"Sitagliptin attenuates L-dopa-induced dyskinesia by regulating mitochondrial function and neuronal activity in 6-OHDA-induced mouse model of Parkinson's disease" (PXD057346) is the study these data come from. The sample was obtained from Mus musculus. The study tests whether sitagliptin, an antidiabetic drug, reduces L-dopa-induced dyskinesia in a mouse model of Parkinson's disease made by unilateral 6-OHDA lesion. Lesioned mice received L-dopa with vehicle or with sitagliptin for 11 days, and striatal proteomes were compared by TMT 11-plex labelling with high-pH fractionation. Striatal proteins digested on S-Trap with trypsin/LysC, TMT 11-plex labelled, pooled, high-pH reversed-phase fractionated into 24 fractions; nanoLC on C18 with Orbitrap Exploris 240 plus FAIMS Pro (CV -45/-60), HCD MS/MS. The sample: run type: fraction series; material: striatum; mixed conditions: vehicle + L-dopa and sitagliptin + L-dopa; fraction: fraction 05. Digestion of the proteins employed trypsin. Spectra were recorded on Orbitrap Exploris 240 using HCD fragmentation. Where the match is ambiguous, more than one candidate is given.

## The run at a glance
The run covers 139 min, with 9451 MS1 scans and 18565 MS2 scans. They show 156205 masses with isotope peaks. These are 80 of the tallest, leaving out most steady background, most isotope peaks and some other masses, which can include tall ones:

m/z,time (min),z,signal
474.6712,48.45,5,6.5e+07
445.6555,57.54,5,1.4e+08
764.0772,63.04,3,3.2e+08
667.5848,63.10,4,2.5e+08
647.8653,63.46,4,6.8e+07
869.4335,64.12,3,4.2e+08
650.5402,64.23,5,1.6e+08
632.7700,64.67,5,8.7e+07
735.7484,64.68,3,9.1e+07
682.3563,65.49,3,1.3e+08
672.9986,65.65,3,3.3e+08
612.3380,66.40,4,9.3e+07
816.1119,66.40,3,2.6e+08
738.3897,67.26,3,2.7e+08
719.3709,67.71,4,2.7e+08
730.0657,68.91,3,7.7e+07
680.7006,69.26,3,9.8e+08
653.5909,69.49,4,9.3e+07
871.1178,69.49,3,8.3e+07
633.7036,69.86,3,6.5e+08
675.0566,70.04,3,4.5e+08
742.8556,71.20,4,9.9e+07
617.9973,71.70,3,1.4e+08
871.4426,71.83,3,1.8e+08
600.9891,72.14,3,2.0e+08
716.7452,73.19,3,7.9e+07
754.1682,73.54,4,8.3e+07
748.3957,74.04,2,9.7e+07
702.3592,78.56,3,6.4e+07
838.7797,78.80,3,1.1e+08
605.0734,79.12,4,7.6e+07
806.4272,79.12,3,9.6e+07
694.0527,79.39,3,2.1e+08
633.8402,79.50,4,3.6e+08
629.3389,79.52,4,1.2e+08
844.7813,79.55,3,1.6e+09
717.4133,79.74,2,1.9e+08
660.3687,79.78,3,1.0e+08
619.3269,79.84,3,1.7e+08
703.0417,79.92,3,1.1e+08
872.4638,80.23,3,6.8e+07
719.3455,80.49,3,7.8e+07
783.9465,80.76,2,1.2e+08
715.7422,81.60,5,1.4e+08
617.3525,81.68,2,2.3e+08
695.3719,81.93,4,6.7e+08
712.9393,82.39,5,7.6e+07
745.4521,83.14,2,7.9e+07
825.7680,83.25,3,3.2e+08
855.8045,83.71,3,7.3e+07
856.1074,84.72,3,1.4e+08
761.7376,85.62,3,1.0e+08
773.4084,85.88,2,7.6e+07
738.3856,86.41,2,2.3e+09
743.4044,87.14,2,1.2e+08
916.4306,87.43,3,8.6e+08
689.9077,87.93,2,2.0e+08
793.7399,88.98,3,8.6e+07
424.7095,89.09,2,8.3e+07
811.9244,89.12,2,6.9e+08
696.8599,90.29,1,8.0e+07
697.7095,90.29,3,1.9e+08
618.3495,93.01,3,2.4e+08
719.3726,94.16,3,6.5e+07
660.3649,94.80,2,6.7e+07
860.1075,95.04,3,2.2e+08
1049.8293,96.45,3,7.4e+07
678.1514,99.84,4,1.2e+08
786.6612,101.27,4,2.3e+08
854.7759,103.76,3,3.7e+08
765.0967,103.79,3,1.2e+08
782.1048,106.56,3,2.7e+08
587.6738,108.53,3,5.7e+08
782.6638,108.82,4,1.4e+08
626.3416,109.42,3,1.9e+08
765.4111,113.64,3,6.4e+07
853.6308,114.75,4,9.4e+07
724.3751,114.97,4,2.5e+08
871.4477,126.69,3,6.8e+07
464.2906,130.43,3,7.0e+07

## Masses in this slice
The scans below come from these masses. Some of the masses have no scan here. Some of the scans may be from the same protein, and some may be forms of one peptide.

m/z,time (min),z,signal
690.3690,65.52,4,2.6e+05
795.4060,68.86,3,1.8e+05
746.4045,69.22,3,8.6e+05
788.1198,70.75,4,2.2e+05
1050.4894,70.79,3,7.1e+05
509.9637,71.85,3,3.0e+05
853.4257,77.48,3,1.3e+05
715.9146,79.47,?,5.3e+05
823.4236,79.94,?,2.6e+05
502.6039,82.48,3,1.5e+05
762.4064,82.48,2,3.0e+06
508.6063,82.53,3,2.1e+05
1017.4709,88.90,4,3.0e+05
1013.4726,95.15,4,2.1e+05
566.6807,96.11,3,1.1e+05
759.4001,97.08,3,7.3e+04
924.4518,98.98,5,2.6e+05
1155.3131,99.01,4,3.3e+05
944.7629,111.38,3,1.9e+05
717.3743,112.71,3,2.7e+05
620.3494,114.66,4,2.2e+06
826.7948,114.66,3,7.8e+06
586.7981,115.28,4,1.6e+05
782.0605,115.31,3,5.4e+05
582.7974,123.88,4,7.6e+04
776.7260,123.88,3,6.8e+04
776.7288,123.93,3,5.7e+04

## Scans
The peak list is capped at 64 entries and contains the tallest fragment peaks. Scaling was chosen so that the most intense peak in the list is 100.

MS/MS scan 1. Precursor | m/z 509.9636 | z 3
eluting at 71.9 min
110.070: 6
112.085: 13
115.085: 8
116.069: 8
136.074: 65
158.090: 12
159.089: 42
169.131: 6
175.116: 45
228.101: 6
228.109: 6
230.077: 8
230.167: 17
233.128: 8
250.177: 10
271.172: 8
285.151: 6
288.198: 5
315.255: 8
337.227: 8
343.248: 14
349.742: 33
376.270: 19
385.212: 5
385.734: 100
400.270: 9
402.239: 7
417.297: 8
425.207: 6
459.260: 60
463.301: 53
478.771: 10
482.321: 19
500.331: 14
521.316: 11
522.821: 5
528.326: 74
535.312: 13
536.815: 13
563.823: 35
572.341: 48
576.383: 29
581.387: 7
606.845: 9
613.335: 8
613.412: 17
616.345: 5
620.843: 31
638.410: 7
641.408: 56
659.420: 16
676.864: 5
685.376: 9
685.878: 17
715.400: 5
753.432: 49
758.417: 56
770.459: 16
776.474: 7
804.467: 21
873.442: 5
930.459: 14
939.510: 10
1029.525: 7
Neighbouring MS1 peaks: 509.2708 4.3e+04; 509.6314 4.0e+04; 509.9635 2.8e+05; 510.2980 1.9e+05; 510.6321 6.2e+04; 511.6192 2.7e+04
Assignment: (tmt)-LRVGDWLGNIR
Certainty: 0.99
Also possible: none found
Source protein: Huntingtin (Htt, P42859)
Matched peaks:
110.070: 6 "unknown"
112.085: 13 "imm. R-NH3"
115.085: 8 "unknown"
116.069: 8 "unknown"
136.074: 65 "unknown"
158.090: 12 "y1-NH3"
159.089: 42 "imm. W"
169.131: 6 "unknown"
175.116: 45 "y1"
228.101: 6 "unknown"
228.109: 6 "unknown"
230.077: 8 "unknown"
230.167: 17 "cleaved tag"
233.128: 8 "unknown"
250.177: 10 "b2++"
271.172: 8 "y2-NH3"
285.151: 6 "int(LGN)"
288.198: 5 "y2"
315.255: 8 "a1"
337.227: 8 "unknown"
343.248: 14 "b1"
349.742: 33 "unknown"
376.270: 19 "unknown"
385.212: 5 "y3-NH3"
385.734: 100 "b5++"
400.270: 9 "unknown"
402.239: 7 "y3"
417.297: 8 "unknown"
425.207: 6 "unknown"
459.260: 60 "y4"
463.301: 53 "unknown"
478.771: 10 "b6++"
482.321: 19 "b2-NH3"
500.331: 14 "unknown"
521.316: 11 "unknown"
522.821: 5 "unknown"
528.326: 74 "unknown"
535.312: 13 "b7++"
536.815: 13 "unknown"
563.823: 35 "b8++"
572.341: 48 "y5"
576.383: 29 "unknown"
581.387: 7 "b3-NH3"
606.845: 9 "unknown"
613.335: 8 "unknown"
613.412: 17 "unknown"
616.345: 5 "unknown"
620.843: 31 "b9++"
638.410: 7 "b4-NH3"
641.408: 56 "unknown"
659.420: 16 "unknown"
676.864: 5 "unknown"
685.376: 9 "unknown"
685.878: 17 "unknown"
715.400: 5 "unknown"
753.432: 49 "b5-NH3"
758.417: 56 "y6"
770.459: 16 "b5"
776.474: 7 "unknown"
804.467: 21 "unknown"
873.442: 5 "y7"
930.459: 14 "y8"
939.510: 10 "b6-NH3"
1029.525: 7 "y9"

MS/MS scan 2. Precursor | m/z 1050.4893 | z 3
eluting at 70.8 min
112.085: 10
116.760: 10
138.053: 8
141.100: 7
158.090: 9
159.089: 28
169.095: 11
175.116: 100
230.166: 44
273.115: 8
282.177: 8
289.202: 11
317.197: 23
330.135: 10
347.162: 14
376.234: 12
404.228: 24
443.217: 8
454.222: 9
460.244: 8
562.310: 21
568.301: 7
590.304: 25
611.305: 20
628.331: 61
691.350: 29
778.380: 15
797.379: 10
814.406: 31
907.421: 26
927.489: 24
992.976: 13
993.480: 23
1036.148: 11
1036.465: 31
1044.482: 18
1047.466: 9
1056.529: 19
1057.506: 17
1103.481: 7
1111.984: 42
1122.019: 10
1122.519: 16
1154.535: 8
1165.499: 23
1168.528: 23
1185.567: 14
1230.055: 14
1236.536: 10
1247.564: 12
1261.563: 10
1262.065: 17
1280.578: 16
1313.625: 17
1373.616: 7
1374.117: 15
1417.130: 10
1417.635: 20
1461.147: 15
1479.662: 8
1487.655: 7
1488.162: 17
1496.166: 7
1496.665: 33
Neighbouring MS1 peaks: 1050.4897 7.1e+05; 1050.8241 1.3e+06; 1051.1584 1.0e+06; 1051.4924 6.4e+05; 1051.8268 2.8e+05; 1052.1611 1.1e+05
Assignment: (tmt)-SSWTSEEEANSAATRQEEIWPALGDR
Certainty: 0.99
Also possible: none found
Source protein: Huntingtin (Htt, P42859)
Matched peaks:
112.085: 10 "imm. R-NH3"
116.760: 10 "unknown"
138.053: 8 "unknown"
141.100: 7 "int(PA-CO)"
158.090: 9 "y1-NH3"
159.089: 28 "imm. W"
169.095: 11 "int(PA)"
175.116: 100 "y1"
230.166: 44 "cleaved tag"
273.115: 8 "y2-NH3"
282.177: 8 "int(PAL)"
289.202: 11 "a1"
317.197: 23 "b1"
330.135: 10 "y3-NH3"
347.162: 14 "y3"
376.234: 12 "a2"
404.228: 24 "b2"
443.217: 8 "y4-NH3"
454.222: 9 "int(PALGD)"
460.244: 8 "y4"
562.310: 21 "a3"
568.301: 7 "unknown"
590.304: 25 "b3"
611.305: 20 "y6-NH3"
628.331: 61 "y6"
691.350: 29 "b4"
778.380: 15 "b5"
797.379: 10 "y7-NH3"
814.406: 31 "y7"
907.421: 26 "b6"
927.489: 24 "y8"
992.976: 13 "y18++"
993.480: 23 "y18++ isotope"
1036.148: 11 "unknown"
1036.465: 31 "b7"
1044.482: 18 "prec-H2O+++"
1047.466: 9 "b17++"
1056.529: 19 "y9"
1057.506: 17 "y19++"
1103.481: 7 "b18-NH3++"
1111.984: 42 "b18++"
1122.019: 10 "y20++"
1122.519: 16 "y20++ isotope"
1154.535: 8 "unknown"
1165.499: 23 "b8"
1168.528: 23 "b19++"
1185.567: 14 "y10"
1230.055: 14 "y22++"
1236.536: 10 "b9"
1247.564: 12 "unknown"
1261.563: 10 "b20++"
1262.065: 17 "b20++ isotope"
1280.578: 16 "y23++"
1313.625: 17 "y11"
1373.616: 7 "y24++"
1374.117: 15 "y24++ isotope"
1417.130: 10 "y25++"
1417.635: 20 "y25++ isotope"
1461.147: 15 "unknown"
1479.662: 8 "b25-NH3++"
1487.655: 7 "unknown"
1488.162: 17 "b25++"
1496.166: 7 "unknown"
1496.665: 33 "unknown"

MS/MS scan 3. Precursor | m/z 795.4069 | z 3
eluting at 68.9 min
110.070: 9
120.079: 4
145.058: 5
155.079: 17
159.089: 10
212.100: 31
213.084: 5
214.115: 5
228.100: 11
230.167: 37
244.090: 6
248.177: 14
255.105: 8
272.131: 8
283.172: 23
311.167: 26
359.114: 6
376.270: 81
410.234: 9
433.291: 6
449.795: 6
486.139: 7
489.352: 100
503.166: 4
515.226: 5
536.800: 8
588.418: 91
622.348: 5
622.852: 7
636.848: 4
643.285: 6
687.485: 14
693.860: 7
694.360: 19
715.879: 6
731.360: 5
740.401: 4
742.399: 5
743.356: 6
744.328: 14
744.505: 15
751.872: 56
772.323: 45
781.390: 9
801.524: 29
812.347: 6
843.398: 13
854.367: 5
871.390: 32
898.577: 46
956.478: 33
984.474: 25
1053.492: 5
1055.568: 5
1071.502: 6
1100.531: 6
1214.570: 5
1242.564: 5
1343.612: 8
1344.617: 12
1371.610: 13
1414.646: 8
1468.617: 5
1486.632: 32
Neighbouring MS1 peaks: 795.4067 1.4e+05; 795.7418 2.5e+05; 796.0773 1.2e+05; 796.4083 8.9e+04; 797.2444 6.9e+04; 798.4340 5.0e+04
Assignment: DRWGQEVISGNEDPGGVVLK(tmt)
Certainty: 0.99
Also possible: none found
Source protein: Epithelial discoidin domain-containing receptor 1 (Ddr1, Q03146)
Matched peaks:
110.070: 9 "unknown"
120.079: 4 "unknown"
145.058: 5 "int(SG)"
155.079: 17 "int(PG)"
159.089: 10 "imm. W"
212.100: 31 "int(PGG)"
213.084: 5 "int(DP)"
214.115: 5 "int(GGV)"
228.100: 11 "unknown"
230.167: 37 "cleaved tag"
244.090: 6 "int(NE)"
248.177: 14 "unknown"
255.105: 8 "b2-NH3"
272.131: 8 "b2"
283.172: 23 "unknown"
311.167: 26 "int(PGGV)"
359.114: 6 "int(NED)"
376.270: 81 "y1"
410.234: 9 "int(PGGVV)"
433.291: 6 "unknown"
449.795: 6 "y7++"
486.139: 7 "unknown"
489.352: 100 "y2"
503.166: 4 "unknown"
515.226: 5 "b4"
536.800: 8 "unknown"
588.418: 91 "y3"
622.348: 5 "unknown"
622.852: 7 "unknown"
636.848: 4 "unknown"
643.285: 6 "b5"
687.485: 14 "y4"
693.860: 7 "unknown"
694.360: 19 "unknown"
715.879: 6 "unknown"
731.360: 5 "unknown"
740.401: 4 "unknown"
742.399: 5 "unknown"
743.356: 6 "unknown"
744.328: 14 "a6"
744.505: 15 "y5"
751.872: 56 "unknown"
772.323: 45 "b6"
781.390: 9 "unknown"
801.524: 29 "y6"
812.347: 6 "b15-NH3++"
843.398: 13 "a7"
854.367: 5 "b7-NH3"
871.390: 32 "b7"
898.577: 46 "y7"
956.478: 33 "a8"
984.474: 25 "b8"
1053.492: 5 "b9-H2O"
1055.568: 5 "unknown"
1071.502: 6 "b9"
1100.531: 6 "unknown"
1214.570: 5 "a11"
1242.564: 5 "b11"
1343.612: 8 "a12"
1344.617: 12 "a12 isotope"
1371.610: 13 "b12"
1414.646: 8 "unknown"
1468.617: 5 "b13-H2O"
1486.632: 32 "b13"

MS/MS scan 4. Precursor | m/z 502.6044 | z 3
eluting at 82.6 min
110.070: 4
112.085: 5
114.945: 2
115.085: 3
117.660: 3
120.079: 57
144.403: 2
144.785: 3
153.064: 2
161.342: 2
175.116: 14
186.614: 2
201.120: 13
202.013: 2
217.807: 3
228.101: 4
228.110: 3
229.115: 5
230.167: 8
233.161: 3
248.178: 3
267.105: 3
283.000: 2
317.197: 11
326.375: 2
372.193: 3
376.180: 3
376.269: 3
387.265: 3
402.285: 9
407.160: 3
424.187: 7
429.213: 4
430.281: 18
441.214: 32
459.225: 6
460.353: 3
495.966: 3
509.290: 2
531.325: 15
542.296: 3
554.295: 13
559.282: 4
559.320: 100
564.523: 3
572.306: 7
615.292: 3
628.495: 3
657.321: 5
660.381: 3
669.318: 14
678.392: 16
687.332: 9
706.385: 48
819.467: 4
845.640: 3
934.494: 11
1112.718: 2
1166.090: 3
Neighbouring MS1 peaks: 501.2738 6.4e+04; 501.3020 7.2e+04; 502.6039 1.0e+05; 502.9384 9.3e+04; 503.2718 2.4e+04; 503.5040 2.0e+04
Assignment: (tmt)-SLEFLDLST(-h2o)NR
Certainty: 0.75
Also possible: (tmt)-SLEFLDLS(-h2o)TNR (prob. 0.15)
Source protein: Leucine-rich repeat transmembrane neuronal protein 2 (Lrrtm2, Q8BGA3)
Matched peaks for the leading candidate:
110.070: 4 "unknown"
112.085: 5 "imm. R-NH3"
114.945: 2 "unknown"
115.085: 3 "unknown"
117.660: 3 "unknown"
120.079: 57 "imm. F"
144.403: 2 "unknown"
144.785: 3 "unknown"
153.064: 2 "unknown"
161.342: 2 "unknown"
175.116: 14 "y1"
186.614: 2 "unknown"
201.120: 13 "int(LS)"
202.013: 2 "unknown"
217.807: 3 "unknown"
228.101: 4 "unknown"
228.110: 3 "unknown"
229.115: 5 "int(LD)"
230.167: 8 "cleaved tag"
233.161: 3 "unknown"
248.178: 3 "unknown"
267.105: 3 "unknown"
283.000: 2 "unknown"
317.197: 11 "b1"
326.375: 2 "unknown"
372.193: 3 "y3"
376.180: 3 "int(FLD)"
376.269: 3 "unknown"
387.265: 3 "unknown"
402.285: 9 "a2"
407.160: 3 "unknown"
424.187: 7 "unknown"
429.213: 4 "unknown"
430.281: 18 "b2"
441.214: 32 "y4-H2O"
459.225: 6 "y4"
460.353: 3 "unknown"
495.966: 3 "unknown"
509.290: 2 "unknown"
531.325: 15 "a3"
542.296: 3 "unknown"
554.295: 13 "y5-H2O"
559.282: 4 "unknown"
559.320: 100 "b3"
564.523: 3 "unknown"
572.306: 7 "y5"
615.292: 3 "unknown"
628.495: 3 "unknown"
657.321: 5 "unknown"
660.381: 3 "unknown"
669.318: 14 "y6-H2O"
678.392: 16 "a4"
687.332: 9 "y6"
706.385: 48 "b4"
819.467: 4 "b5"
845.640: 3 "unknown"
934.494: 11 "b6"
1112.718: 2 "unknown"
1166.090: 3 "unknown"

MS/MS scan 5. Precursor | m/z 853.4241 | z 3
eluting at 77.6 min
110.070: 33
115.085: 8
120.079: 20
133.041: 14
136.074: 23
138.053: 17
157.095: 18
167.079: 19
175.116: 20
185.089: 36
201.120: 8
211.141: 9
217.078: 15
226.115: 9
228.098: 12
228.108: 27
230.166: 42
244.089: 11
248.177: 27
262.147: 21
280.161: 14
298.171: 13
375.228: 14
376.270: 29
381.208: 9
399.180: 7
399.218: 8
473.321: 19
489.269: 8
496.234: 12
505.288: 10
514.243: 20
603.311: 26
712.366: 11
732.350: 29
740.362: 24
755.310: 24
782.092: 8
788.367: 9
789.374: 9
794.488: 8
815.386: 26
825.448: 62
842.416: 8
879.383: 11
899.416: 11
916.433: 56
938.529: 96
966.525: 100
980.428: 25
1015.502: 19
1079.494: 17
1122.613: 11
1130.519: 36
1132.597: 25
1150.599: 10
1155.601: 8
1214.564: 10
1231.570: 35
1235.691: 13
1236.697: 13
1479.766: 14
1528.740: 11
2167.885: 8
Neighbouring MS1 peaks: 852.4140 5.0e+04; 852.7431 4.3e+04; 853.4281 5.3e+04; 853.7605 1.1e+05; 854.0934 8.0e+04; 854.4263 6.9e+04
Assignment: IYRGYSLLPSITDVTM(ox)ENNLSR
Certainty: 0.99
Also possible: none found
Source protein: Huntingtin (Htt, P42859)
Matched peaks:
110.070: 33 "unknown"
115.085: 8 "unknown"
120.079: 20 "unknown"
133.041: 14 "unknown"
136.074: 23 "imm. Y"
138.053: 17 "unknown"
157.095: 18 "unknown"
167.079: 19 "unknown"
175.116: 20 "y1"
185.089: 36 "unknown"
201.120: 8 "unknown"
211.141: 9 "unknown"
217.078: 15 "unknown"
226.115: 9 "unknown"
228.098: 12 "unknown"
228.108: 27 "unknown"
230.166: 42 "unknown"
244.089: 11 "unknown"
248.177: 27 "unknown"
262.147: 21 "y2"
280.161: 14 "int(LPS-H2O)"
298.171: 13 "int(LPS)"
375.228: 14 "y3"
376.270: 29 "unknown"
381.208: 9 "unknown"
399.180: 7 "unknown"
399.218: 8 "int(PSIT)"
473.321: 19 "unknown"
489.269: 8 "y4"
496.234: 12 "unknown"
505.288: 10 "unknown"
514.243: 20 "int(PSITD)"
603.311: 26 "y5"
712.366: 11 "a6"
732.350: 29 "y6"
740.362: 24 "b6"
755.310: 24 "unknown"
782.092: 8 "unknown"
788.367: 9 "unknown"
789.374: 9 "unknown"
794.488: 8 "unknown"
815.386: 26 "y7-CH4SO"
825.448: 62 "unknown"
842.416: 8 "unknown"
879.383: 11 "y7"
899.416: 11 "unknown"
916.433: 56 "y8-CH4SO"
938.529: 96 "a8"
966.525: 100 "b8"
980.428: 25 "y8"
1015.502: 19 "y9-CH4SO"
1079.494: 17 "y9"
1122.613: 11 "a10"
1130.519: 36 "y10-CH4SO"
1132.597: 25 "b10-H2O"
1150.599: 10 "b10"
1155.601: 8 "unknown"
1214.564: 10 "y21-NH3++"
1231.570: 35 "y11-CH4SO"
1235.691: 13 "unknown"
1236.697: 13 "unknown"
1479.766: 14 "b13"
1528.740: 11 "y14-CH4SO"
2167.885: 8 "unknown"

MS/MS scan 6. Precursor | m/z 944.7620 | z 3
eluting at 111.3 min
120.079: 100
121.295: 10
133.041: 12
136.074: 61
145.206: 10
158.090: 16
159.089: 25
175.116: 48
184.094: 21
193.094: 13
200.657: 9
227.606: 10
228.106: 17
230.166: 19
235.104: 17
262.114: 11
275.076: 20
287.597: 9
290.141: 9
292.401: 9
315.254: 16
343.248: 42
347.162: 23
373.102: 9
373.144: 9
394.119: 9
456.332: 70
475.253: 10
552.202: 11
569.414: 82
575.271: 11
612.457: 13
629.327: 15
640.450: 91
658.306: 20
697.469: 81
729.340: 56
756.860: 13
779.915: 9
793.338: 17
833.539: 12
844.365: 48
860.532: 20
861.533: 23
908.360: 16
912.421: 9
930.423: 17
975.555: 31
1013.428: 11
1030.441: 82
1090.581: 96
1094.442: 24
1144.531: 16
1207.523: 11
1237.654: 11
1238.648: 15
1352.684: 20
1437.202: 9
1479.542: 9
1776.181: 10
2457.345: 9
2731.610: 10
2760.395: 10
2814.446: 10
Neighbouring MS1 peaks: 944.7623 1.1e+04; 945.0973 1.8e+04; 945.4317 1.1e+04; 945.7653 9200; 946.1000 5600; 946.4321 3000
Assignment: (tmt)-LLLAGYDDFNC(cam)NIWDAM(ox)K(succ)GDR
Certainty: 0.90
Also possible: none found
Source protein: Guanine nucleotide-binding protein G(I)/G(S)/G(T) subunit beta-2 (Gnb2, P62880)
Matched peaks:
120.079: 100 "imm. F"
121.295: 10 "unknown"
133.041: 12 "imm. C(cam)"
136.074: 61 "imm. Y"
145.206: 10 "unknown"
158.090: 16 "y1-NH3"
159.089: 25 "imm. W"
175.116: 48 "y1"
184.094: 21 "unknown"
193.094: 13 "unknown"
200.657: 9 "unknown"
227.606: 10 "unknown"
228.106: 17 "unknown"
230.166: 19 "cleaved tag"
235.104: 17 "unknown"
262.114: 11 "int(FN)"
275.076: 20 "int(NC(cam))"
287.597: 9 "unknown"
290.141: 9 "y2"
292.401: 9 "unknown"
315.254: 16 "a1"
343.248: 42 "b1"
347.162: 23 "y3"
373.102: 9 "unknown"
373.144: 9 "int(WDA)"
394.119: 9 "int(YDD)"
456.332: 70 "b2"
475.253: 10 "unknown"
552.202: 11 "unknown"
569.414: 82 "b3"
575.271: 11 "y4"
612.457: 13 "a4"
629.327: 15 "unknown"
640.450: 91 "b4"
658.306: 20 "y5-CH4SO"
697.469: 81 "b5"
729.340: 56 "y6-CH4SO"
756.860: 13 "unknown"
779.915: 9 "unknown"
793.338: 17 "y6"
833.539: 12 "unknown"
844.365: 48 "y7-CH4SO"
860.532: 20 "b6"
861.533: 23 "unknown"
908.360: 16 "y7"
912.421: 9 "unknown"
930.423: 17 "unknown"
975.555: 31 "b7"
1013.428: 11 "unknown"
1030.441: 82 "y8-CH4SO"
1090.581: 96 "b8"
1094.442: 24 "y8"
1144.531: 16 "unknown"
1207.523: 11 "y9"
1237.654: 11 "b9"
1238.648: 15 "b9 isotope"
1352.684: 20 "unknown"
1437.202: 9 "unknown"
1479.542: 9 "unknown"
1776.181: 10 "unknown"
2457.345: 9 "unknown"
2731.610: 10 "unknown"
2760.395: 10 "unknown"
2814.446: 10 "unknown"

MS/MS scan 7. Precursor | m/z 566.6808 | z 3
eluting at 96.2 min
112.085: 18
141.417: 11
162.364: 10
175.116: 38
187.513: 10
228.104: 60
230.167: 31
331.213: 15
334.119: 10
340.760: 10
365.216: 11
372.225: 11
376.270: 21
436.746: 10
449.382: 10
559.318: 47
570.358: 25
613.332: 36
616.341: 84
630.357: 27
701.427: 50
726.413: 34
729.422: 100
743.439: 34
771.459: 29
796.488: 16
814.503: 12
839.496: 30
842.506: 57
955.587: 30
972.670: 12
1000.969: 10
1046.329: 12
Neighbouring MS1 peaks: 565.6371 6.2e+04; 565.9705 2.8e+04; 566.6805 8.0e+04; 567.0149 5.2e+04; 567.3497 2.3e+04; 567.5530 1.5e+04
Assignment: (tmt)-TIDGILLLIGRER
Certainty: 0.99
Also possible: none found
Source protein: Cullin-4A (Cul4a, Q3TCH7)
Matched peaks:
112.085: 18 "imm. R-NH3"
141.417: 11 "unknown"
162.364: 10 "unknown"
175.116: 38 "y1"
187.513: 10 "unknown"
228.104: 60 "unknown"
230.167: 31 "cleaved tag"
331.213: 15 "b1"
334.119: 10 "unknown"
340.760: 10 "unknown"
365.216: 11 "unknown"
372.225: 11 "y6++"
376.270: 21 "unknown"
436.746: 10 "unknown"
449.382: 10 "unknown"
559.318: 47 "b3"
570.358: 25 "y10++"
613.332: 36 "y5-NH3"
616.341: 84 "b4"
630.357: 27 "y5"
701.427: 50 "a5"
726.413: 34 "y6-NH3"
729.422: 100 "b5"
743.439: 34 "y6"
771.459: 29 "unknown"
796.488: 16 "unknown"
814.503: 12 "unknown"
839.496: 30 "y7-NH3"
842.506: 57 "b6"
955.587: 30 "b7"
972.670: 12 "unknown"
1000.969: 10 "unknown"
1046.329: 12 "unknown"

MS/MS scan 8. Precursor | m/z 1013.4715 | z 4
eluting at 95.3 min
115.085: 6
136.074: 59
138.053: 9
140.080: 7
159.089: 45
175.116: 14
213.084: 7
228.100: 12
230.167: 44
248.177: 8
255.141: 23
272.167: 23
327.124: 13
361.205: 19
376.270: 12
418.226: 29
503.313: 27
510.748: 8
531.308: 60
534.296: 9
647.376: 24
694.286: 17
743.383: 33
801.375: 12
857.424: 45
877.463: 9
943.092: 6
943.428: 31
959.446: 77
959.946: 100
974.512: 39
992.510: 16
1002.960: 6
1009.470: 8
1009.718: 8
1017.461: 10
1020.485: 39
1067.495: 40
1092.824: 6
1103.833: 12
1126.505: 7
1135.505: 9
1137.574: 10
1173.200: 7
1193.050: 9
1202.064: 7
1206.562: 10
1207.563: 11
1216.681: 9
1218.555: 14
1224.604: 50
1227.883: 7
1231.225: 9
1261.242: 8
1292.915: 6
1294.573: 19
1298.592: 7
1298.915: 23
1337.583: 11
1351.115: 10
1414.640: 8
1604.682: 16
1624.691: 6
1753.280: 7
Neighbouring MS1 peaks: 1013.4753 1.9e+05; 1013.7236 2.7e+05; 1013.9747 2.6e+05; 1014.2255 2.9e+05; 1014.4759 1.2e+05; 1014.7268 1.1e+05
Assignment: (tmt)-MGLPDNYWQLSDVNRDYRVC(cam)DSYPTELYVPR
Certainty: 0.99
Also possible: none found
Source protein: Phosphatidylinositol-3-phosphate phosphatase MTMR7 (Mtmr7, Q9Z2C9)
Matched peaks:
115.085: 6 "unknown"
136.074: 59 "imm. Y"
138.053: 9 "unknown"
140.080: 7 "unknown"
159.089: 45 "imm. W"
175.116: 14 "y1"
213.084: 7 "int(PD)"
228.100: 12 "unknown"
230.167: 44 "cleaved tag"
248.177: 8 "unknown"
255.141: 23 "y2-NH3"
272.167: 23 "y2"
327.124: 13 "int(PDN)"
361.205: 19 "b1"
376.270: 12 "unknown"
418.226: 29 "b2"
503.313: 27 "a3"
510.748: 8 "unknown"
531.308: 60 "b3"
534.296: 9 "y4"
647.376: 24 "y5"
694.286: 17 "unknown"
743.383: 33 "b5"
801.375: 12 "y19+++"
857.424: 45 "b6"
877.463: 9 "y7"
943.092: 6 "b21+++"
943.428: 31 "unknown"
959.446: 77 "y15++"
959.946: 100 "y15++ isotope"
974.512: 39 "y8"
992.510: 16 "unknown"
1002.960: 6 "unknown"
1009.470: 8 "unknown"
1009.718: 8 "unknown"
1017.461: 10 "unknown"
1020.485: 39 "b7"
1067.495: 40 "b16++"
1092.824: 6 "unknown"
1103.833: 12 "unknown"
1126.505: 7 "unknown"
1135.505: 9 "b26+++"
1137.574: 10 "y9"
1173.200: 7 "b27+++"
1193.050: 9 "y19-NH3++"
1202.064: 7 "unknown"
1206.562: 10 "b8"
1207.563: 11 "b8 isotope"
1216.681: 9 "unknown"
1218.555: 14 "b18-NH3++"
1224.604: 50 "y10"
1227.883: 7 "unknown"
1231.225: 9 "unknown"
1261.242: 8 "unknown"
1292.915: 6 "b30+++"
1294.573: 19 "unknown"
1298.592: 7 "unknown"
1298.915: 23 "unknown"
1337.583: 11 "unknown"
1351.115: 10 "unknown"
1414.640: 8 "y23-NH3++"
1604.682: 16 "unknown"
1624.691: 6 "unknown"
1753.280: 7 "unknown"

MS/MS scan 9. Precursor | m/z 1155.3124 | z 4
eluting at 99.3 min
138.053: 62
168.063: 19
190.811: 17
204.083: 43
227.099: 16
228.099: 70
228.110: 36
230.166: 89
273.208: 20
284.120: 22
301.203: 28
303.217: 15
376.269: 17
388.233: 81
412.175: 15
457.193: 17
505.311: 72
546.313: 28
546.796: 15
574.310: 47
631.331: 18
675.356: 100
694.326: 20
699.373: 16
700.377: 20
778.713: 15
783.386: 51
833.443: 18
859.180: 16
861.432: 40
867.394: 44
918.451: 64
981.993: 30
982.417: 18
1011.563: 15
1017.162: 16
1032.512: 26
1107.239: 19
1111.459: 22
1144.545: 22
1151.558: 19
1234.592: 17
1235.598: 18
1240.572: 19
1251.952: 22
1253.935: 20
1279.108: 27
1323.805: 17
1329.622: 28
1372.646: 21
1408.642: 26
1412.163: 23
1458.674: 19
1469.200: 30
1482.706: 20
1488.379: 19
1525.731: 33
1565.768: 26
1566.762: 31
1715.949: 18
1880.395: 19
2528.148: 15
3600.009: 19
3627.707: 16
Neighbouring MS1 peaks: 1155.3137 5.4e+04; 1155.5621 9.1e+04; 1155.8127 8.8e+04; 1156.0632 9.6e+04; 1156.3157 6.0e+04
Assignment: (tmt)-ASWTWGPEGQGAILLVNC(cam)DRDTPWLPK(tmt)EDC(cam)SDEK(tmt)
Certainty: 0.90
Also possible: none found
Source protein: Protein-arginine deiminase type-2 (Padi2, Q08642)
Matched peaks:
138.053: 62 "unknown"
168.063: 19 "unknown"
190.811: 17 "unknown"
204.083: 43 "unknown"
227.099: 16 "int(PE)"
228.099: 70 "unknown"
228.110: 36 "unknown"
230.166: 89 "cleaved tag"
273.208: 20 "a1"
284.120: 22 "int(GPE)"
301.203: 28 "b1"
303.217: 15 "unknown"
376.269: 17 "y1"
388.233: 81 "b2"
412.175: 15 "int(PEGQ)"
457.193: 17 "unknown"
505.311: 72 "y2"
546.313: 28 "a3"
546.796: 15 "unknown"
574.310: 47 "b3"
631.331: 18 "unknown"
675.356: 100 "b4"
694.326: 20 "unknown"
699.373: 16 "int(PK(tmt)ED)"
700.377: 20 "unknown"
778.713: 15 "y15+++"
783.386: 51 "y9++"
833.443: 18 "a5"
859.180: 16 "unknown"
861.432: 40 "b5"
867.394: 44 "y5"
918.451: 64 "b6"
981.993: 30 "unknown"
982.417: 18 "y6"
1011.563: 15 "unknown"
1017.162: 16 "unknown"
1032.512: 26 "unknown"
1107.239: 19 "unknown"
1111.459: 22 "y7"
1144.545: 22 "b8"
1151.558: 19 "unknown"
1234.592: 17 "unknown"
1235.598: 18 "unknown"
1240.572: 19 "unknown"
1251.952: 22 "unknown"
1253.935: 20 "unknown"
1279.108: 27 "unknown"
1323.805: 17 "unknown"
1329.622: 28 "b10"
1372.646: 21 "unknown"
1408.642: 26 "unknown"
1412.163: 23 "unknown"
1458.674: 19 "unknown"
1469.200: 30 "unknown"
1482.706: 20 "unknown"
1488.379: 19 "unknown"
1525.731: 33 "unknown"
1565.768: 26 "y9"
1566.762: 31 "b26-H2O++"
1715.949: 18 "unknown"
1880.395: 19 "unknown"
2528.148: 15 "unknown"
3600.009: 19 "unknown"
3627.707: 16 "unknown"

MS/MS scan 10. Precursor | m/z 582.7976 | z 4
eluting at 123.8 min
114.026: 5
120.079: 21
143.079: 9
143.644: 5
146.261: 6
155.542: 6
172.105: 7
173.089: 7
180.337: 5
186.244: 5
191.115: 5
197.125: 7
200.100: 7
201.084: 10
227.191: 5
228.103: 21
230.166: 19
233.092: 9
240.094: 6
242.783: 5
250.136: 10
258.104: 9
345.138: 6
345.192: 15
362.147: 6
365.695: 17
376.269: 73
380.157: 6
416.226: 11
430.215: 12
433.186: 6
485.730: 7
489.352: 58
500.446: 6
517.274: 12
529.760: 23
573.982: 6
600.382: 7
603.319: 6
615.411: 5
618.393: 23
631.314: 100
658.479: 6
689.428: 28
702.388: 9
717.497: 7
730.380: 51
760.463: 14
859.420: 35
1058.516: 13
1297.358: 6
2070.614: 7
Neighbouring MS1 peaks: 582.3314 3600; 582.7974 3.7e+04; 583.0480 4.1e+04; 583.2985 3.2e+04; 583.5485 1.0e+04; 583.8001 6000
Assignment: (tmt)-N(deam)ATNVEQAFMTMAAEIK(tmt)
Certainty: 0.99
Also possible: none found
Source protein: Ras-related protein Rab-1B (Rab1b, Q9D1G1)
Matched peaks:
114.026: 5 "unknown"
120.079: 21 "imm. F"
143.079: 9 "int(AA)"
143.644: 5 "unknown"
146.261: 6 "unknown"
155.542: 6 "unknown"
172.105: 7 "int(QA-CO)"
173.089: 7 "int(AT)"
180.337: 5 "unknown"
186.244: 5 "unknown"
191.115: 5 "unknown"
197.125: 7 "unknown"
200.100: 7 "int(QA)"
201.084: 10 "int(AE)"
227.191: 5 "unknown"
228.103: 21 "unknown"
230.166: 19 "cleaved tag"
233.092: 9 "int(MT)"
240.094: 6 "int(EQ-H2O)"
242.783: 5 "unknown"
250.136: 10 "unknown"
258.104: 9 "int(EQ)"
345.138: 6 "unknown"
345.192: 15 "b1"
362.147: 6 "int(FMT-H2O)"
365.695: 17 "unknown"
376.269: 73 "y1"
380.157: 6 "int(FMT)"
416.226: 11 "b2"
430.215: 12 "unknown"
433.186: 6 "unknown"
485.730: 7 "unknown"
489.352: 58 "y2"
500.446: 6 "unknown"
517.274: 12 "b3"
529.760: 23 "unknown"
573.982: 6 "unknown"
600.382: 7 "y3-H2O"
603.319: 6 "a4"
615.411: 5 "unknown"
618.393: 23 "y3"
631.314: 100 "b4"
658.479: 6 "unknown"
689.428: 28 "y4"
702.388: 9 "a5"
717.497: 7 "unknown"
730.380: 51 "b5"
760.463: 14 "y5"
859.420: 35 "b6"
1058.516: 13 "b8"
1297.358: 6 "unknown"
2070.614: 7 "unknown"

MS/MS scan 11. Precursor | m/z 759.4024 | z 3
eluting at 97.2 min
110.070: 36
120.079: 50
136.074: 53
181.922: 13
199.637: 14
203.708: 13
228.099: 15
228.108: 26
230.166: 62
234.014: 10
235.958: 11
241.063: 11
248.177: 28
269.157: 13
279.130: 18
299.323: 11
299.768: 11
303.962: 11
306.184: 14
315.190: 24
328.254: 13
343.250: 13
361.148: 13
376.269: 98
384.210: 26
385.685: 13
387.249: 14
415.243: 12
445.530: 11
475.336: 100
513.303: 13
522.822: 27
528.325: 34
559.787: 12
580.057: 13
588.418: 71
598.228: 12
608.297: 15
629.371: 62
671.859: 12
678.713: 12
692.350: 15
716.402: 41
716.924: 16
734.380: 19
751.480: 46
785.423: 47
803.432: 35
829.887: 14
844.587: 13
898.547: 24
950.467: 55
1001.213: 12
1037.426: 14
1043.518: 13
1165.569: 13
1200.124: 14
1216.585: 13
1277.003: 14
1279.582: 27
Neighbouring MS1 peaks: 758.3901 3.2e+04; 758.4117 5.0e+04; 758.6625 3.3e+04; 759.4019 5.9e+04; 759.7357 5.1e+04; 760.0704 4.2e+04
Assignment: (tmt)-GQLTSSM(ox)VDDVFYIVK(tmt)
Certainty: 0.99
Also possible: none found
Source protein: Conserved oligomeric Golgi complex subunit 4 (Cog4, Q8R1U1)
Matched peaks:
110.070: 36 "unknown"
120.079: 50 "imm. F"
136.074: 53 "imm. Y"
181.922: 13 "unknown"
199.637: 14 "unknown"
203.708: 13 "unknown"
228.099: 15 "unknown"
228.108: 26 "unknown"
230.166: 62 "cleaved tag"
234.014: 10 "unknown"
235.958: 11 "unknown"
241.063: 11 "unknown"
248.177: 28 "unknown"
269.157: 13 "unknown"
279.130: 18 "unknown"
299.323: 11 "unknown"
299.768: 11 "unknown"
303.962: 11 "unknown"
306.184: 14 "unknown"
315.190: 24 "unknown"
328.254: 13 "unknown"
343.250: 13 "unknown"
361.148: 13 "unknown"
376.269: 98 "y1"
384.210: 26 "unknown"
385.685: 13 "unknown"
387.249: 14 "a2"
415.243: 12 "b2"
445.530: 11 "unknown"
475.336: 100 "y2"
513.303: 13 "unknown"
522.822: 27 "unknown"
528.325: 34 "b3"
559.787: 12 "unknown"
580.057: 13 "unknown"
588.418: 71 "y3"
598.228: 12 "unknown"
608.297: 15 "unknown"
629.371: 62 "b4"
671.859: 12 "unknown"
678.713: 12 "unknown"
692.350: 15 "unknown"
716.402: 41 "b5"
716.924: 16 "unknown"
734.380: 19 "unknown"
751.480: 46 "y4"
785.423: 47 "b6-H2O"
803.432: 35 "b6"
829.887: 14 "unknown"
844.587: 13 "unknown"
898.547: 24 "y5"
950.467: 55 "b7"
1001.213: 12 "unknown"
1037.426: 14 "unknown"
1043.518: 13 "unknown"
1165.569: 13 "unknown"
1200.124: 14 "unknown"
1216.585: 13 "unknown"
1277.003: 14 "unknown"
1279.582: 27 "b10"

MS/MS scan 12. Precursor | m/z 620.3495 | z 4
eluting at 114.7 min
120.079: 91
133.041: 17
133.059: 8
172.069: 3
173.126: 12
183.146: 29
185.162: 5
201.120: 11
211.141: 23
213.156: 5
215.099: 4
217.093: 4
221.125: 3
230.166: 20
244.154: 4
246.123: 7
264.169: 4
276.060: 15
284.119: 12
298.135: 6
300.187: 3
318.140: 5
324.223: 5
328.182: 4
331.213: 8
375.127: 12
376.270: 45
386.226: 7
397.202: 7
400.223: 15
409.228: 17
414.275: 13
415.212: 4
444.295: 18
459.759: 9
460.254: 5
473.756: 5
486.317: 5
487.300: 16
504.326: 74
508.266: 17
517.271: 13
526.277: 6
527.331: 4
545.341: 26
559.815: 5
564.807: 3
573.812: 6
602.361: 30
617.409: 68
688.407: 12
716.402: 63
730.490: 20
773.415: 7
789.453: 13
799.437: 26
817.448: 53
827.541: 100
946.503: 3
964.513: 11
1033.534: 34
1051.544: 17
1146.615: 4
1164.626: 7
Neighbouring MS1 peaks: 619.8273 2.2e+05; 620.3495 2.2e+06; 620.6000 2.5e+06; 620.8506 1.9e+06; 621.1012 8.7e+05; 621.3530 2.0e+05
Assignment: (tmt)-TLTGNTFSLVDC(cam)IPLLQK(tmt)
Certainty: 0.99
Also possible: none found
Source protein: Huntingtin (Htt, P42859)
Matched peaks:
120.079: 91 "imm. F"
133.041: 17 "imm. C(cam)"
133.059: 8 "unknown"
172.069: 3 "int(GN)"
173.126: 12 "int(SL-CO)"
183.146: 29 "int(IP-CO)"
185.162: 5 "int(LV-CO)"
201.120: 11 "int(SL)"
211.141: 23 "int(IP)"
213.156: 5 "int(LV)"
215.099: 4 "int(VD)"
217.093: 4 "unknown"
221.125: 3 "unknown"
230.166: 20 "cleaved tag"
244.154: 4 "y2-NH3++"
246.123: 7 "unknown"
264.169: 4 "unknown"
276.060: 15 "int(DC(cam))"
284.119: 12 "unknown"
298.135: 6 "unknown"
300.187: 3 "int(SLV)"
318.140: 5 "unknown"
324.223: 5 "int(IPL)"
328.182: 4 "int(LVD)"
331.213: 8 "b1"
375.127: 12 "int(VDC(cam))"
376.270: 45 "y1"
386.226: 7 "unknown"
397.202: 7 "unknown"
400.223: 15 "unknown"
409.228: 17 "unknown"
414.275: 13 "y5++"
415.212: 4 "int(SLVD)"
444.295: 18 "b2"
459.759: 9 "unknown"
460.254: 5 "unknown"
473.756: 5 "unknown"
486.317: 5 "y2-H2O"
487.300: 16 "y2-NH3"
504.326: 74 "y2"
508.266: 17 "unknown"
517.271: 13 "unknown"
526.277: 6 "unknown"
527.331: 4 "b3-H2O"
545.341: 26 "b3"
559.815: 5 "unknown"
564.807: 3 "unknown"
573.812: 6 "unknown"
602.361: 30 "b4"
617.409: 68 "y3"
688.407: 12 "a5"
716.402: 63 "b5"
730.490: 20 "y4"
773.415: 7 "unknown"
789.453: 13 "a6"
799.437: 26 "b6-H2O"
817.448: 53 "b6"
827.541: 100 "y5"
946.503: 3 "b7-H2O"
964.513: 11 "b7"
1033.534: 34 "b8-H2O"
1051.544: 17 "b8"
1146.615: 4 "b9-H2O"
1164.626: 7 "b9"

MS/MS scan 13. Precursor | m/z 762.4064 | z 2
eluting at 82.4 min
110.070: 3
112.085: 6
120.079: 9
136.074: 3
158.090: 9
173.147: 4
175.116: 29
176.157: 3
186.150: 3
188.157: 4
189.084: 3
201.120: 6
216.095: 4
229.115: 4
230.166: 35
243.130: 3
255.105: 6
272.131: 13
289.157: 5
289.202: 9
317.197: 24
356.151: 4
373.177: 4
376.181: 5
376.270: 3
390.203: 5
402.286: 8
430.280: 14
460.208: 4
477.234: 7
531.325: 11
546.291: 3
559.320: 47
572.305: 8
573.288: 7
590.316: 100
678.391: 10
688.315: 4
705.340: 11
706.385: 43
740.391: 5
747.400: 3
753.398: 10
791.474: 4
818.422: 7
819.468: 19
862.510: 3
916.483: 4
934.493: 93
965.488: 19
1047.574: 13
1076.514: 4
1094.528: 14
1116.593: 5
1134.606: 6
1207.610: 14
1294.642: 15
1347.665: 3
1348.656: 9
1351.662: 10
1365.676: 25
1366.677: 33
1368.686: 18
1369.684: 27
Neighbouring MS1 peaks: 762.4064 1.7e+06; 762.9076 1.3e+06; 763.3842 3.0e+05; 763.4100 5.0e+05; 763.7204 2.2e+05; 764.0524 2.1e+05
Assignment: (tmt)-SLEFLDLSTNR
Certainty: 0.99
Also possible: none found
Source protein: Leucine-rich repeat transmembrane neuronal protein 2 (Lrrtm2, Q8BGA3)
Matched peaks:
110.070: 3 "unknown"
112.085: 6 "imm. R-NH3"
120.079: 9 "imm. F"
136.074: 3 "unknown"
158.090: 9 "y1-NH3"
173.147: 4 "unknown"
175.116: 29 "y1"
176.157: 3 "unknown"
186.150: 3 "unknown"
188.157: 4 "unknown"
189.084: 3 "int(ST)"
201.120: 6 "int(LS)"
216.095: 4 "int(TN)"
229.115: 4 "int(LD)"
230.166: 35 "cleaved tag"
243.130: 3 "int(LE)"
255.105: 6 "unknown"
272.131: 13 "y2-NH3"
289.157: 5 "y2"
289.202: 9 "a1"
317.197: 24 "b1"
356.151: 4 "unknown"
373.177: 4 "y3-NH3"
376.181: 5 "int(FLD)"
376.270: 3 "unknown"
390.203: 5 "y3"
402.286: 8 "a2"
430.280: 14 "b2"
460.208: 4 "y4-NH3"
477.234: 7 "y4"
531.325: 11 "a3"
546.291: 3 "unknown"
559.320: 47 "b3"
572.305: 8 "y5-H2O"
573.288: 7 "y5-NH3"
590.316: 100 "y5"
678.391: 10 "a4"
688.315: 4 "y6-NH3"
705.340: 11 "y6"
706.385: 43 "b4"
740.391: 5 "unknown"
747.400: 3 "unknown"
753.398: 10 "prec-H2O++"
791.474: 4 "a5"
818.422: 7 "y7"
819.468: 19 "b5"
862.510: 3 "unknown"
916.483: 4 "b6-H2O"
934.493: 93 "b6"
965.488: 19 "y8"
1047.574: 13 "b7"
1076.514: 4 "y9-H2O"
1094.528: 14 "y9"
1116.593: 5 "b8-H2O"
1134.606: 6 "b8"
1207.610: 14 "y10"
1294.642: 15 "unknown"
1347.665: 3 "unknown"
1348.656: 9 "unknown"
1351.662: 10 "unknown"
1365.676: 25 "unknown"
1366.677: 33 "unknown"
1368.686: 18 "unknown"
1369.684: 27 "unknown"

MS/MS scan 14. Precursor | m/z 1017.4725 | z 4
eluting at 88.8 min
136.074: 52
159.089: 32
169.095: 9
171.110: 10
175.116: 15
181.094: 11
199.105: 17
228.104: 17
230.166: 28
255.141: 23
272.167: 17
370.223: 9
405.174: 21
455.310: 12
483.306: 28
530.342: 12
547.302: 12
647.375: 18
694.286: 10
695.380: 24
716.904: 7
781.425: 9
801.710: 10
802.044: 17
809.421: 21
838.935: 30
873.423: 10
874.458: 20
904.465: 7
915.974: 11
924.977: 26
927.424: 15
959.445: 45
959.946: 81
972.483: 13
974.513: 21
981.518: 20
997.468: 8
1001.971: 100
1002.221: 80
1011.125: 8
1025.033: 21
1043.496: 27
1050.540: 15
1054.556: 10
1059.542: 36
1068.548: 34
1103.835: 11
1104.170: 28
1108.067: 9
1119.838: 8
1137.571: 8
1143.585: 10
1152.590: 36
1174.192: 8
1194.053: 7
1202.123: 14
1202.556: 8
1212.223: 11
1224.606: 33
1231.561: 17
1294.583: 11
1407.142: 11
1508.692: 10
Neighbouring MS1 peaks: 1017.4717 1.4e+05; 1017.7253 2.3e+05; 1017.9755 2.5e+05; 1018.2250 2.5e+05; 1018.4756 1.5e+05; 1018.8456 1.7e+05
Relative to scan 8, the neutral mass is about 16.00 Da heavier. Shared peaks include that scan's y1, y2, y5, y8, y9, y10 and y15++. Shifted by that mass: that scan's b3 to 547.302, b6 to 873.423.
Assignment: (tmt)-M(ox)GLPDNYWQLSDVNRDYRVC(cam)DSYPTELYVPR
Certainty: 0.90
Also possible: none found
Source protein: Phosphatidylinositol-3-phosphate phosphatase MTMR7 (Mtmr7, Q9Z2C9)
Matched peaks:
136.074: 52 "imm. Y"
159.089: 32 "imm. W"
169.095: 9 "unknown"
171.110: 10 "unknown"
175.116: 15 "y1"
181.094: 11 "unknown"
199.105: 17 "unknown"
228.104: 17 "unknown"
230.166: 28 "cleaved tag"
255.141: 23 "y2-NH3"
272.167: 17 "y2"
370.223: 9 "b2-CH4SO"
405.174: 21 "unknown"
455.310: 12 "unknown"
483.306: 28 "b3-CH4SO"
530.342: 12 "unknown"
547.302: 12 "b3"
647.375: 18 "y5"
694.286: 10 "unknown"
695.380: 24 "b5-CH4SO"
716.904: 7 "unknown"
781.425: 9 "unknown"
801.710: 10 "unknown"
802.044: 17 "unknown"
809.421: 21 "b6-CH4SO"
838.935: 30 "unknown"
873.423: 10 "b6"
874.458: 20 "unknown"
904.465: 7 "unknown"
915.974: 11 "unknown"
924.977: 26 "unknown"
927.424: 15 "unknown"
959.445: 45 "y15++"
959.946: 81 "y15++ isotope"
972.483: 13 "b7-CH4SO"
974.513: 21 "y8"
981.518: 20 "unknown"
997.468: 8 "unknown"
1001.971: 100 "unknown"
1002.221: 80 "unknown"
1011.125: 8 "y24+++"
1025.033: 21 "unknown"
1043.496: 27 "unknown"
1050.540: 15 "unknown"
1054.556: 10 "unknown"
1059.542: 36 "unknown"
1068.548: 34 "unknown"
1103.835: 11 "unknown"
1104.170: 28 "unknown"
1108.067: 9 "unknown"
1119.838: 8 "unknown"
1137.571: 8 "y9"
1143.585: 10 "unknown"
1152.590: 36 "unknown"
1174.192: 8 "y28+++"
1194.053: 7 "unknown"
1202.123: 14 "unknown"
1202.556: 8 "unknown"
1212.223: 11 "unknown"
1224.606: 33 "y10"
1231.561: 17 "unknown"
1294.583: 11 "unknown"
1407.142: 11 "unknown"
1508.692: 10 "unknown"

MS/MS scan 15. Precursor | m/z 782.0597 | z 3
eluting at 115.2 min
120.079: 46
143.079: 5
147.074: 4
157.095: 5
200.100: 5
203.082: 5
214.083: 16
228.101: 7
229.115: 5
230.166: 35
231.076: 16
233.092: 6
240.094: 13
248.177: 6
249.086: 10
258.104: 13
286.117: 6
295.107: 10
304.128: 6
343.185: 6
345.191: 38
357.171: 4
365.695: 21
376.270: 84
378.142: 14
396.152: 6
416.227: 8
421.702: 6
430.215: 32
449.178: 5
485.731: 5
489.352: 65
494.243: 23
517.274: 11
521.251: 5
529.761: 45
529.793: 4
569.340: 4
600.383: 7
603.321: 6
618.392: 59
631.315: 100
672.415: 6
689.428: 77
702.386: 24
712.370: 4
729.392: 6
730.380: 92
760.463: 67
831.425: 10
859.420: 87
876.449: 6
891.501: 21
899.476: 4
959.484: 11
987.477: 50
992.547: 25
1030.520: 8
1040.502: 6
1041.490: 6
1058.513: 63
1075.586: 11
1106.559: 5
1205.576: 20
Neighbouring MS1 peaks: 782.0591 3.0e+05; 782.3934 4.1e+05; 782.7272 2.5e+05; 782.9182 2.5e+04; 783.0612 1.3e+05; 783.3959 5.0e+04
Relative to scan 10, the neutral mass is about 16.00 Da heavier. Recurring here: that scan's b5, b6, b8, y1, y2, y3, y4 and y5.
Assignment: (tmt)-N(deam)ATNVEQAFM(ox)TMAAEIK(tmt)
Certainty: 0.99
Also possible: none found
Source protein: Ras-related protein Rab-1B (Rab1b, Q9D1G1)
Matched peaks:
120.079: 46 "imm. F"
143.079: 5 "int(AA)"
147.074: 4 "unknown"
157.095: 5 "unknown"
200.100: 5 "int(QA)"
203.082: 5 "int(MA)"
214.083: 16 "unknown"
228.101: 7 "unknown"
229.115: 5 "int(VE)"
230.166: 35 "cleaved tag"
231.076: 16 "int(M(ox)T-H2O)"
233.092: 6 "int(TM)"
240.094: 13 "int(EQ-H2O)"
248.177: 6 "unknown"
249.086: 10 "int(M(ox)T)"
258.104: 13 "int(EQ)"
286.117: 6 "int(TMA-H2O)"
295.107: 10 "int(FM(ox))"
304.128: 6 "int(TMA)"
343.185: 6 "unknown"
345.191: 38 "b1"
357.171: 4 "int(VEQ)"
365.695: 21 "unknown"
376.270: 84 "y1"
378.142: 14 "int(FM(ox)T-H2O)"
396.152: 6 "int(FM(ox)T)"
416.227: 8 "b2"
421.702: 6 "unknown"
430.215: 32 "unknown"
449.178: 5 "unknown"
485.731: 5 "unknown"
489.352: 65 "y2"
494.243: 23 "unknown"
517.274: 11 "b3"
521.251: 5 "unknown"
529.761: 45 "unknown"
529.793: 4 "unknown"
569.340: 4 "unknown"
600.383: 7 "y3-H2O"
603.321: 6 "a4"
618.392: 59 "y3"
631.315: 100 "b4"
672.415: 6 "unknown"
689.428: 77 "y4"
702.386: 24 "a5"
712.370: 4 "b5-H2O"
729.392: 6 "unknown"
730.380: 92 "b5"
760.463: 67 "y5"
831.425: 10 "a6"
859.420: 87 "b6"
876.449: 6 "unknown"
891.501: 21 "y6"
899.476: 4 "unknown"
959.484: 11 "a7"
987.477: 50 "b7"
992.547: 25 "y7"
1030.520: 8 "a8"
1040.502: 6 "b8-H2O"
1041.490: 6 "b8-NH3"
1058.513: 63 "b8"
1075.586: 11 "y8-CH4SO"
1106.559: 5 "unknown"
1205.576: 20 "b9"

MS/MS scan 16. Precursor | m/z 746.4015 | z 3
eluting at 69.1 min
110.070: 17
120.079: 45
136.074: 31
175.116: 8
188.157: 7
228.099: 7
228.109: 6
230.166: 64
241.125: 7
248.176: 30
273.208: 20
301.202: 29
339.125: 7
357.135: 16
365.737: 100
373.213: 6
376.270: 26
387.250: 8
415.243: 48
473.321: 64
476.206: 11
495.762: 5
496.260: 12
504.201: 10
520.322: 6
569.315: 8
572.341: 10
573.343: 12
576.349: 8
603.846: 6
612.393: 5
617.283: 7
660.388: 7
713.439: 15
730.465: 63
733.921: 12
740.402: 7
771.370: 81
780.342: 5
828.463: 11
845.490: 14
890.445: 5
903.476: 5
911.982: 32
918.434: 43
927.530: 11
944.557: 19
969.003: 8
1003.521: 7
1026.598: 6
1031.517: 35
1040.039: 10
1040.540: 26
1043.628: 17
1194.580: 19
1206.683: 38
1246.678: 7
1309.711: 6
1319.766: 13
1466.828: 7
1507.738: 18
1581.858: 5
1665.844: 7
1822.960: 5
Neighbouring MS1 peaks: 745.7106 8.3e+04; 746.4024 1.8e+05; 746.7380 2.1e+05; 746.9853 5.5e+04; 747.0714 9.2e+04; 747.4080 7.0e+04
Assignment: (tmt)-ANPGSDFIYVVDTRPK(tmt)
Certainty: 0.90
Also possible: none found
Source protein: Phosphatidylinositol-3-phosphate phosphatase MTMR7 (Mtmr7, Q9Z2C9)
Matched peaks:
110.070: 17 "unknown"
120.079: 45 "imm. F"
136.074: 31 "imm. Y"
175.116: 8 "unknown"
188.157: 7 "unknown"
228.099: 7 "unknown"
228.109: 6 "unknown"
230.166: 64 "cleaved tag"
241.125: 7 "unknown"
248.176: 30 "unknown"
273.208: 20 "a1"
301.202: 29 "b1"
339.125: 7 "unknown"
357.135: 16 "int(PGSD)"
365.737: 100 "y4++"
373.213: 6 "unknown"
376.270: 26 "y1"
387.250: 8 "a2"
415.243: 48 "b2"
473.321: 64 "y2"
476.206: 11 "unknown"
495.762: 5 "unknown"
496.260: 12 "unknown"
504.201: 10 "int(PGSDF)"
520.322: 6 "unknown"
569.315: 8 "b4"
572.341: 10 "unknown"
573.343: 12 "unknown"
576.349: 8 "unknown"
603.846: 6 "y8++"
612.393: 5 "y3-NH3"
617.283: 7 "int(PGSDFI)"
660.388: 7 "y9++"
713.439: 15 "y4-NH3"
730.465: 63 "y4"
733.921: 12 "y10++"
740.402: 7 "prec-H2O+++"
771.370: 81 "b6"
780.342: 5 "unknown"
828.463: 11 "y5-NH3"
845.490: 14 "y5"
890.445: 5 "a7"
903.476: 5 "y14-NH3++"
911.982: 32 "y14++"
918.434: 43 "b7"
927.530: 11 "y6-NH3"
944.557: 19 "y6"
969.003: 8 "y15++"
1003.521: 7 "a8"
1026.598: 6 "y7-NH3"
1031.517: 35 "b8"
1040.039: 10 "unknown"
1040.540: 26 "unknown"
1043.628: 17 "y7"
1194.580: 19 "b9"
1206.683: 38 "y8"
1246.678: 7 "unknown"
1309.711: 6 "unknown"
1319.766: 13 "y9"
1466.828: 7 "y10"
1507.738: 18 "b12"
1581.858: 5 "y11"
1665.844: 7 "unknown"
1822.960: 5 "y14"

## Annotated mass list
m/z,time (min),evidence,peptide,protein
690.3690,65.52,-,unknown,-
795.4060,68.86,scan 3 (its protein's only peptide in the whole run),DRWGQEVISGNEDPGGVVLK(tmt),Ddr1 (rests on one peptide)
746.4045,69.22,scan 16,(tmt)-ANPGSDFIYVVDTRPK(tmt),Mtmr7
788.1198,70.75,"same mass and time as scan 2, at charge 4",(tmt)-SSWTSEEEANSAATRQEEIWPALGDR,Htt
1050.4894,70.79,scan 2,(tmt)-SSWTSEEEANSAATRQEEIWPALGDR,Htt
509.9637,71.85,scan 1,(tmt)-LRVGDWLGNIR,Htt
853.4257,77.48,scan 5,IYRGYSLLPSITDVTM(ox)ENNLSR,Htt
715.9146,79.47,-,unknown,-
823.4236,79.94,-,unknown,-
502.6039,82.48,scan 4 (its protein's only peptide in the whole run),(tmt)-SLEFLDLST(-h2o)NR (site uncertain),Lrrtm2 (rests on one peptide)
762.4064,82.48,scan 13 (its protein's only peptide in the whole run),(tmt)-SLEFLDLSTNR,Lrrtm2 (rests on one peptide)
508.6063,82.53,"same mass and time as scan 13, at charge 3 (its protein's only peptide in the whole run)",(tmt)-SLEFLDLSTNR,Lrrtm2 (rests on one peptide)
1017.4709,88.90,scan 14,(tmt)-M(ox)GLPDNYWQLSDVNRDYRVC(cam)DSYPTELYVPR,Mtmr7
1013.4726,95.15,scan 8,(tmt)-MGLPDNYWQLSDVNRDYRVC(cam)DSYPTELYVPR,Mtmr7
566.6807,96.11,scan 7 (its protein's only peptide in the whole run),(tmt)-TIDGILLLIGRER,Cul4a (rests on one peptide)
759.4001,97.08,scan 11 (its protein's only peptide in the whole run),(tmt)-GQLTSSM(ox)VDDVFYIVK(tmt),Cog4 (rests on one peptide)
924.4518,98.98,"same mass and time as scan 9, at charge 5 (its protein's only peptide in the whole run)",(tmt)-ASWTWGPEGQGAILLVNC(cam)DRDTPWLPK(tmt)EDC(cam)SDEK(tmt),Padi2 (rests on one peptide)
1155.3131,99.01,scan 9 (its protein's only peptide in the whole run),(tmt)-ASWTWGPEGQGAILLVNC(cam)DRDTPWLPK(tmt)EDC(cam)SDEK(tmt),Padi2 (rests on one peptide)
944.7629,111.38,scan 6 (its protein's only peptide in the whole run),(tmt)-LLLAGYDDFNC(cam)NIWDAM(ox)K(succ)GDR,Gnb2 (rests on one peptide)
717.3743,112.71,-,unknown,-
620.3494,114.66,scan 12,(tmt)-TLTGNTFSLVDC(cam)IPLLQK(tmt),Htt
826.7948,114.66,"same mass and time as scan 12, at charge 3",(tmt)-TLTGNTFSLVDC(cam)IPLLQK(tmt),Htt
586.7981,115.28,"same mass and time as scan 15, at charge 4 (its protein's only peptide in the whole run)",(tmt)-N(deam)ATNVEQAFM(ox)TMAAEIK(tmt),Rab1b (rests on one peptide)
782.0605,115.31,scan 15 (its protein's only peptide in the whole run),(tmt)-N(deam)ATNVEQAFM(ox)TMAAEIK(tmt),Rab1b (rests on one peptide)
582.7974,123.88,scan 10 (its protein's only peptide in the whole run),(tmt)-N(deam)ATNVEQAFMTMAAEIK(tmt),Rab1b (rests on one peptide)
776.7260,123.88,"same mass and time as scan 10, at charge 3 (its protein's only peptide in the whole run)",(tmt)-N(deam)ATNVEQAFMTMAAEIK(tmt),Rab1b (rests on one peptide)
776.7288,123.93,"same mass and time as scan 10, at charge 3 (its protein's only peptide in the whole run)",(tmt)-N(deam)ATNVEQAFMTMAAEIK(tmt),Rab1b (rests on one peptide)

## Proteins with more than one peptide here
- Scans 1, 2, 5 and 12: 4 peptides of Huntingtin (Htt, P42859). These scans cover residues 765-793, 963-984 and 1087-1112 of its 3119 residues.
- Scans 8, 14 and 16: 2 peptides of Phosphatidylinositol-3-phosphate phosphatase MTMR7 (Mtmr7, Q9Z2C9). These scans cover residues 139-169 and 229-244 of its 660 residues.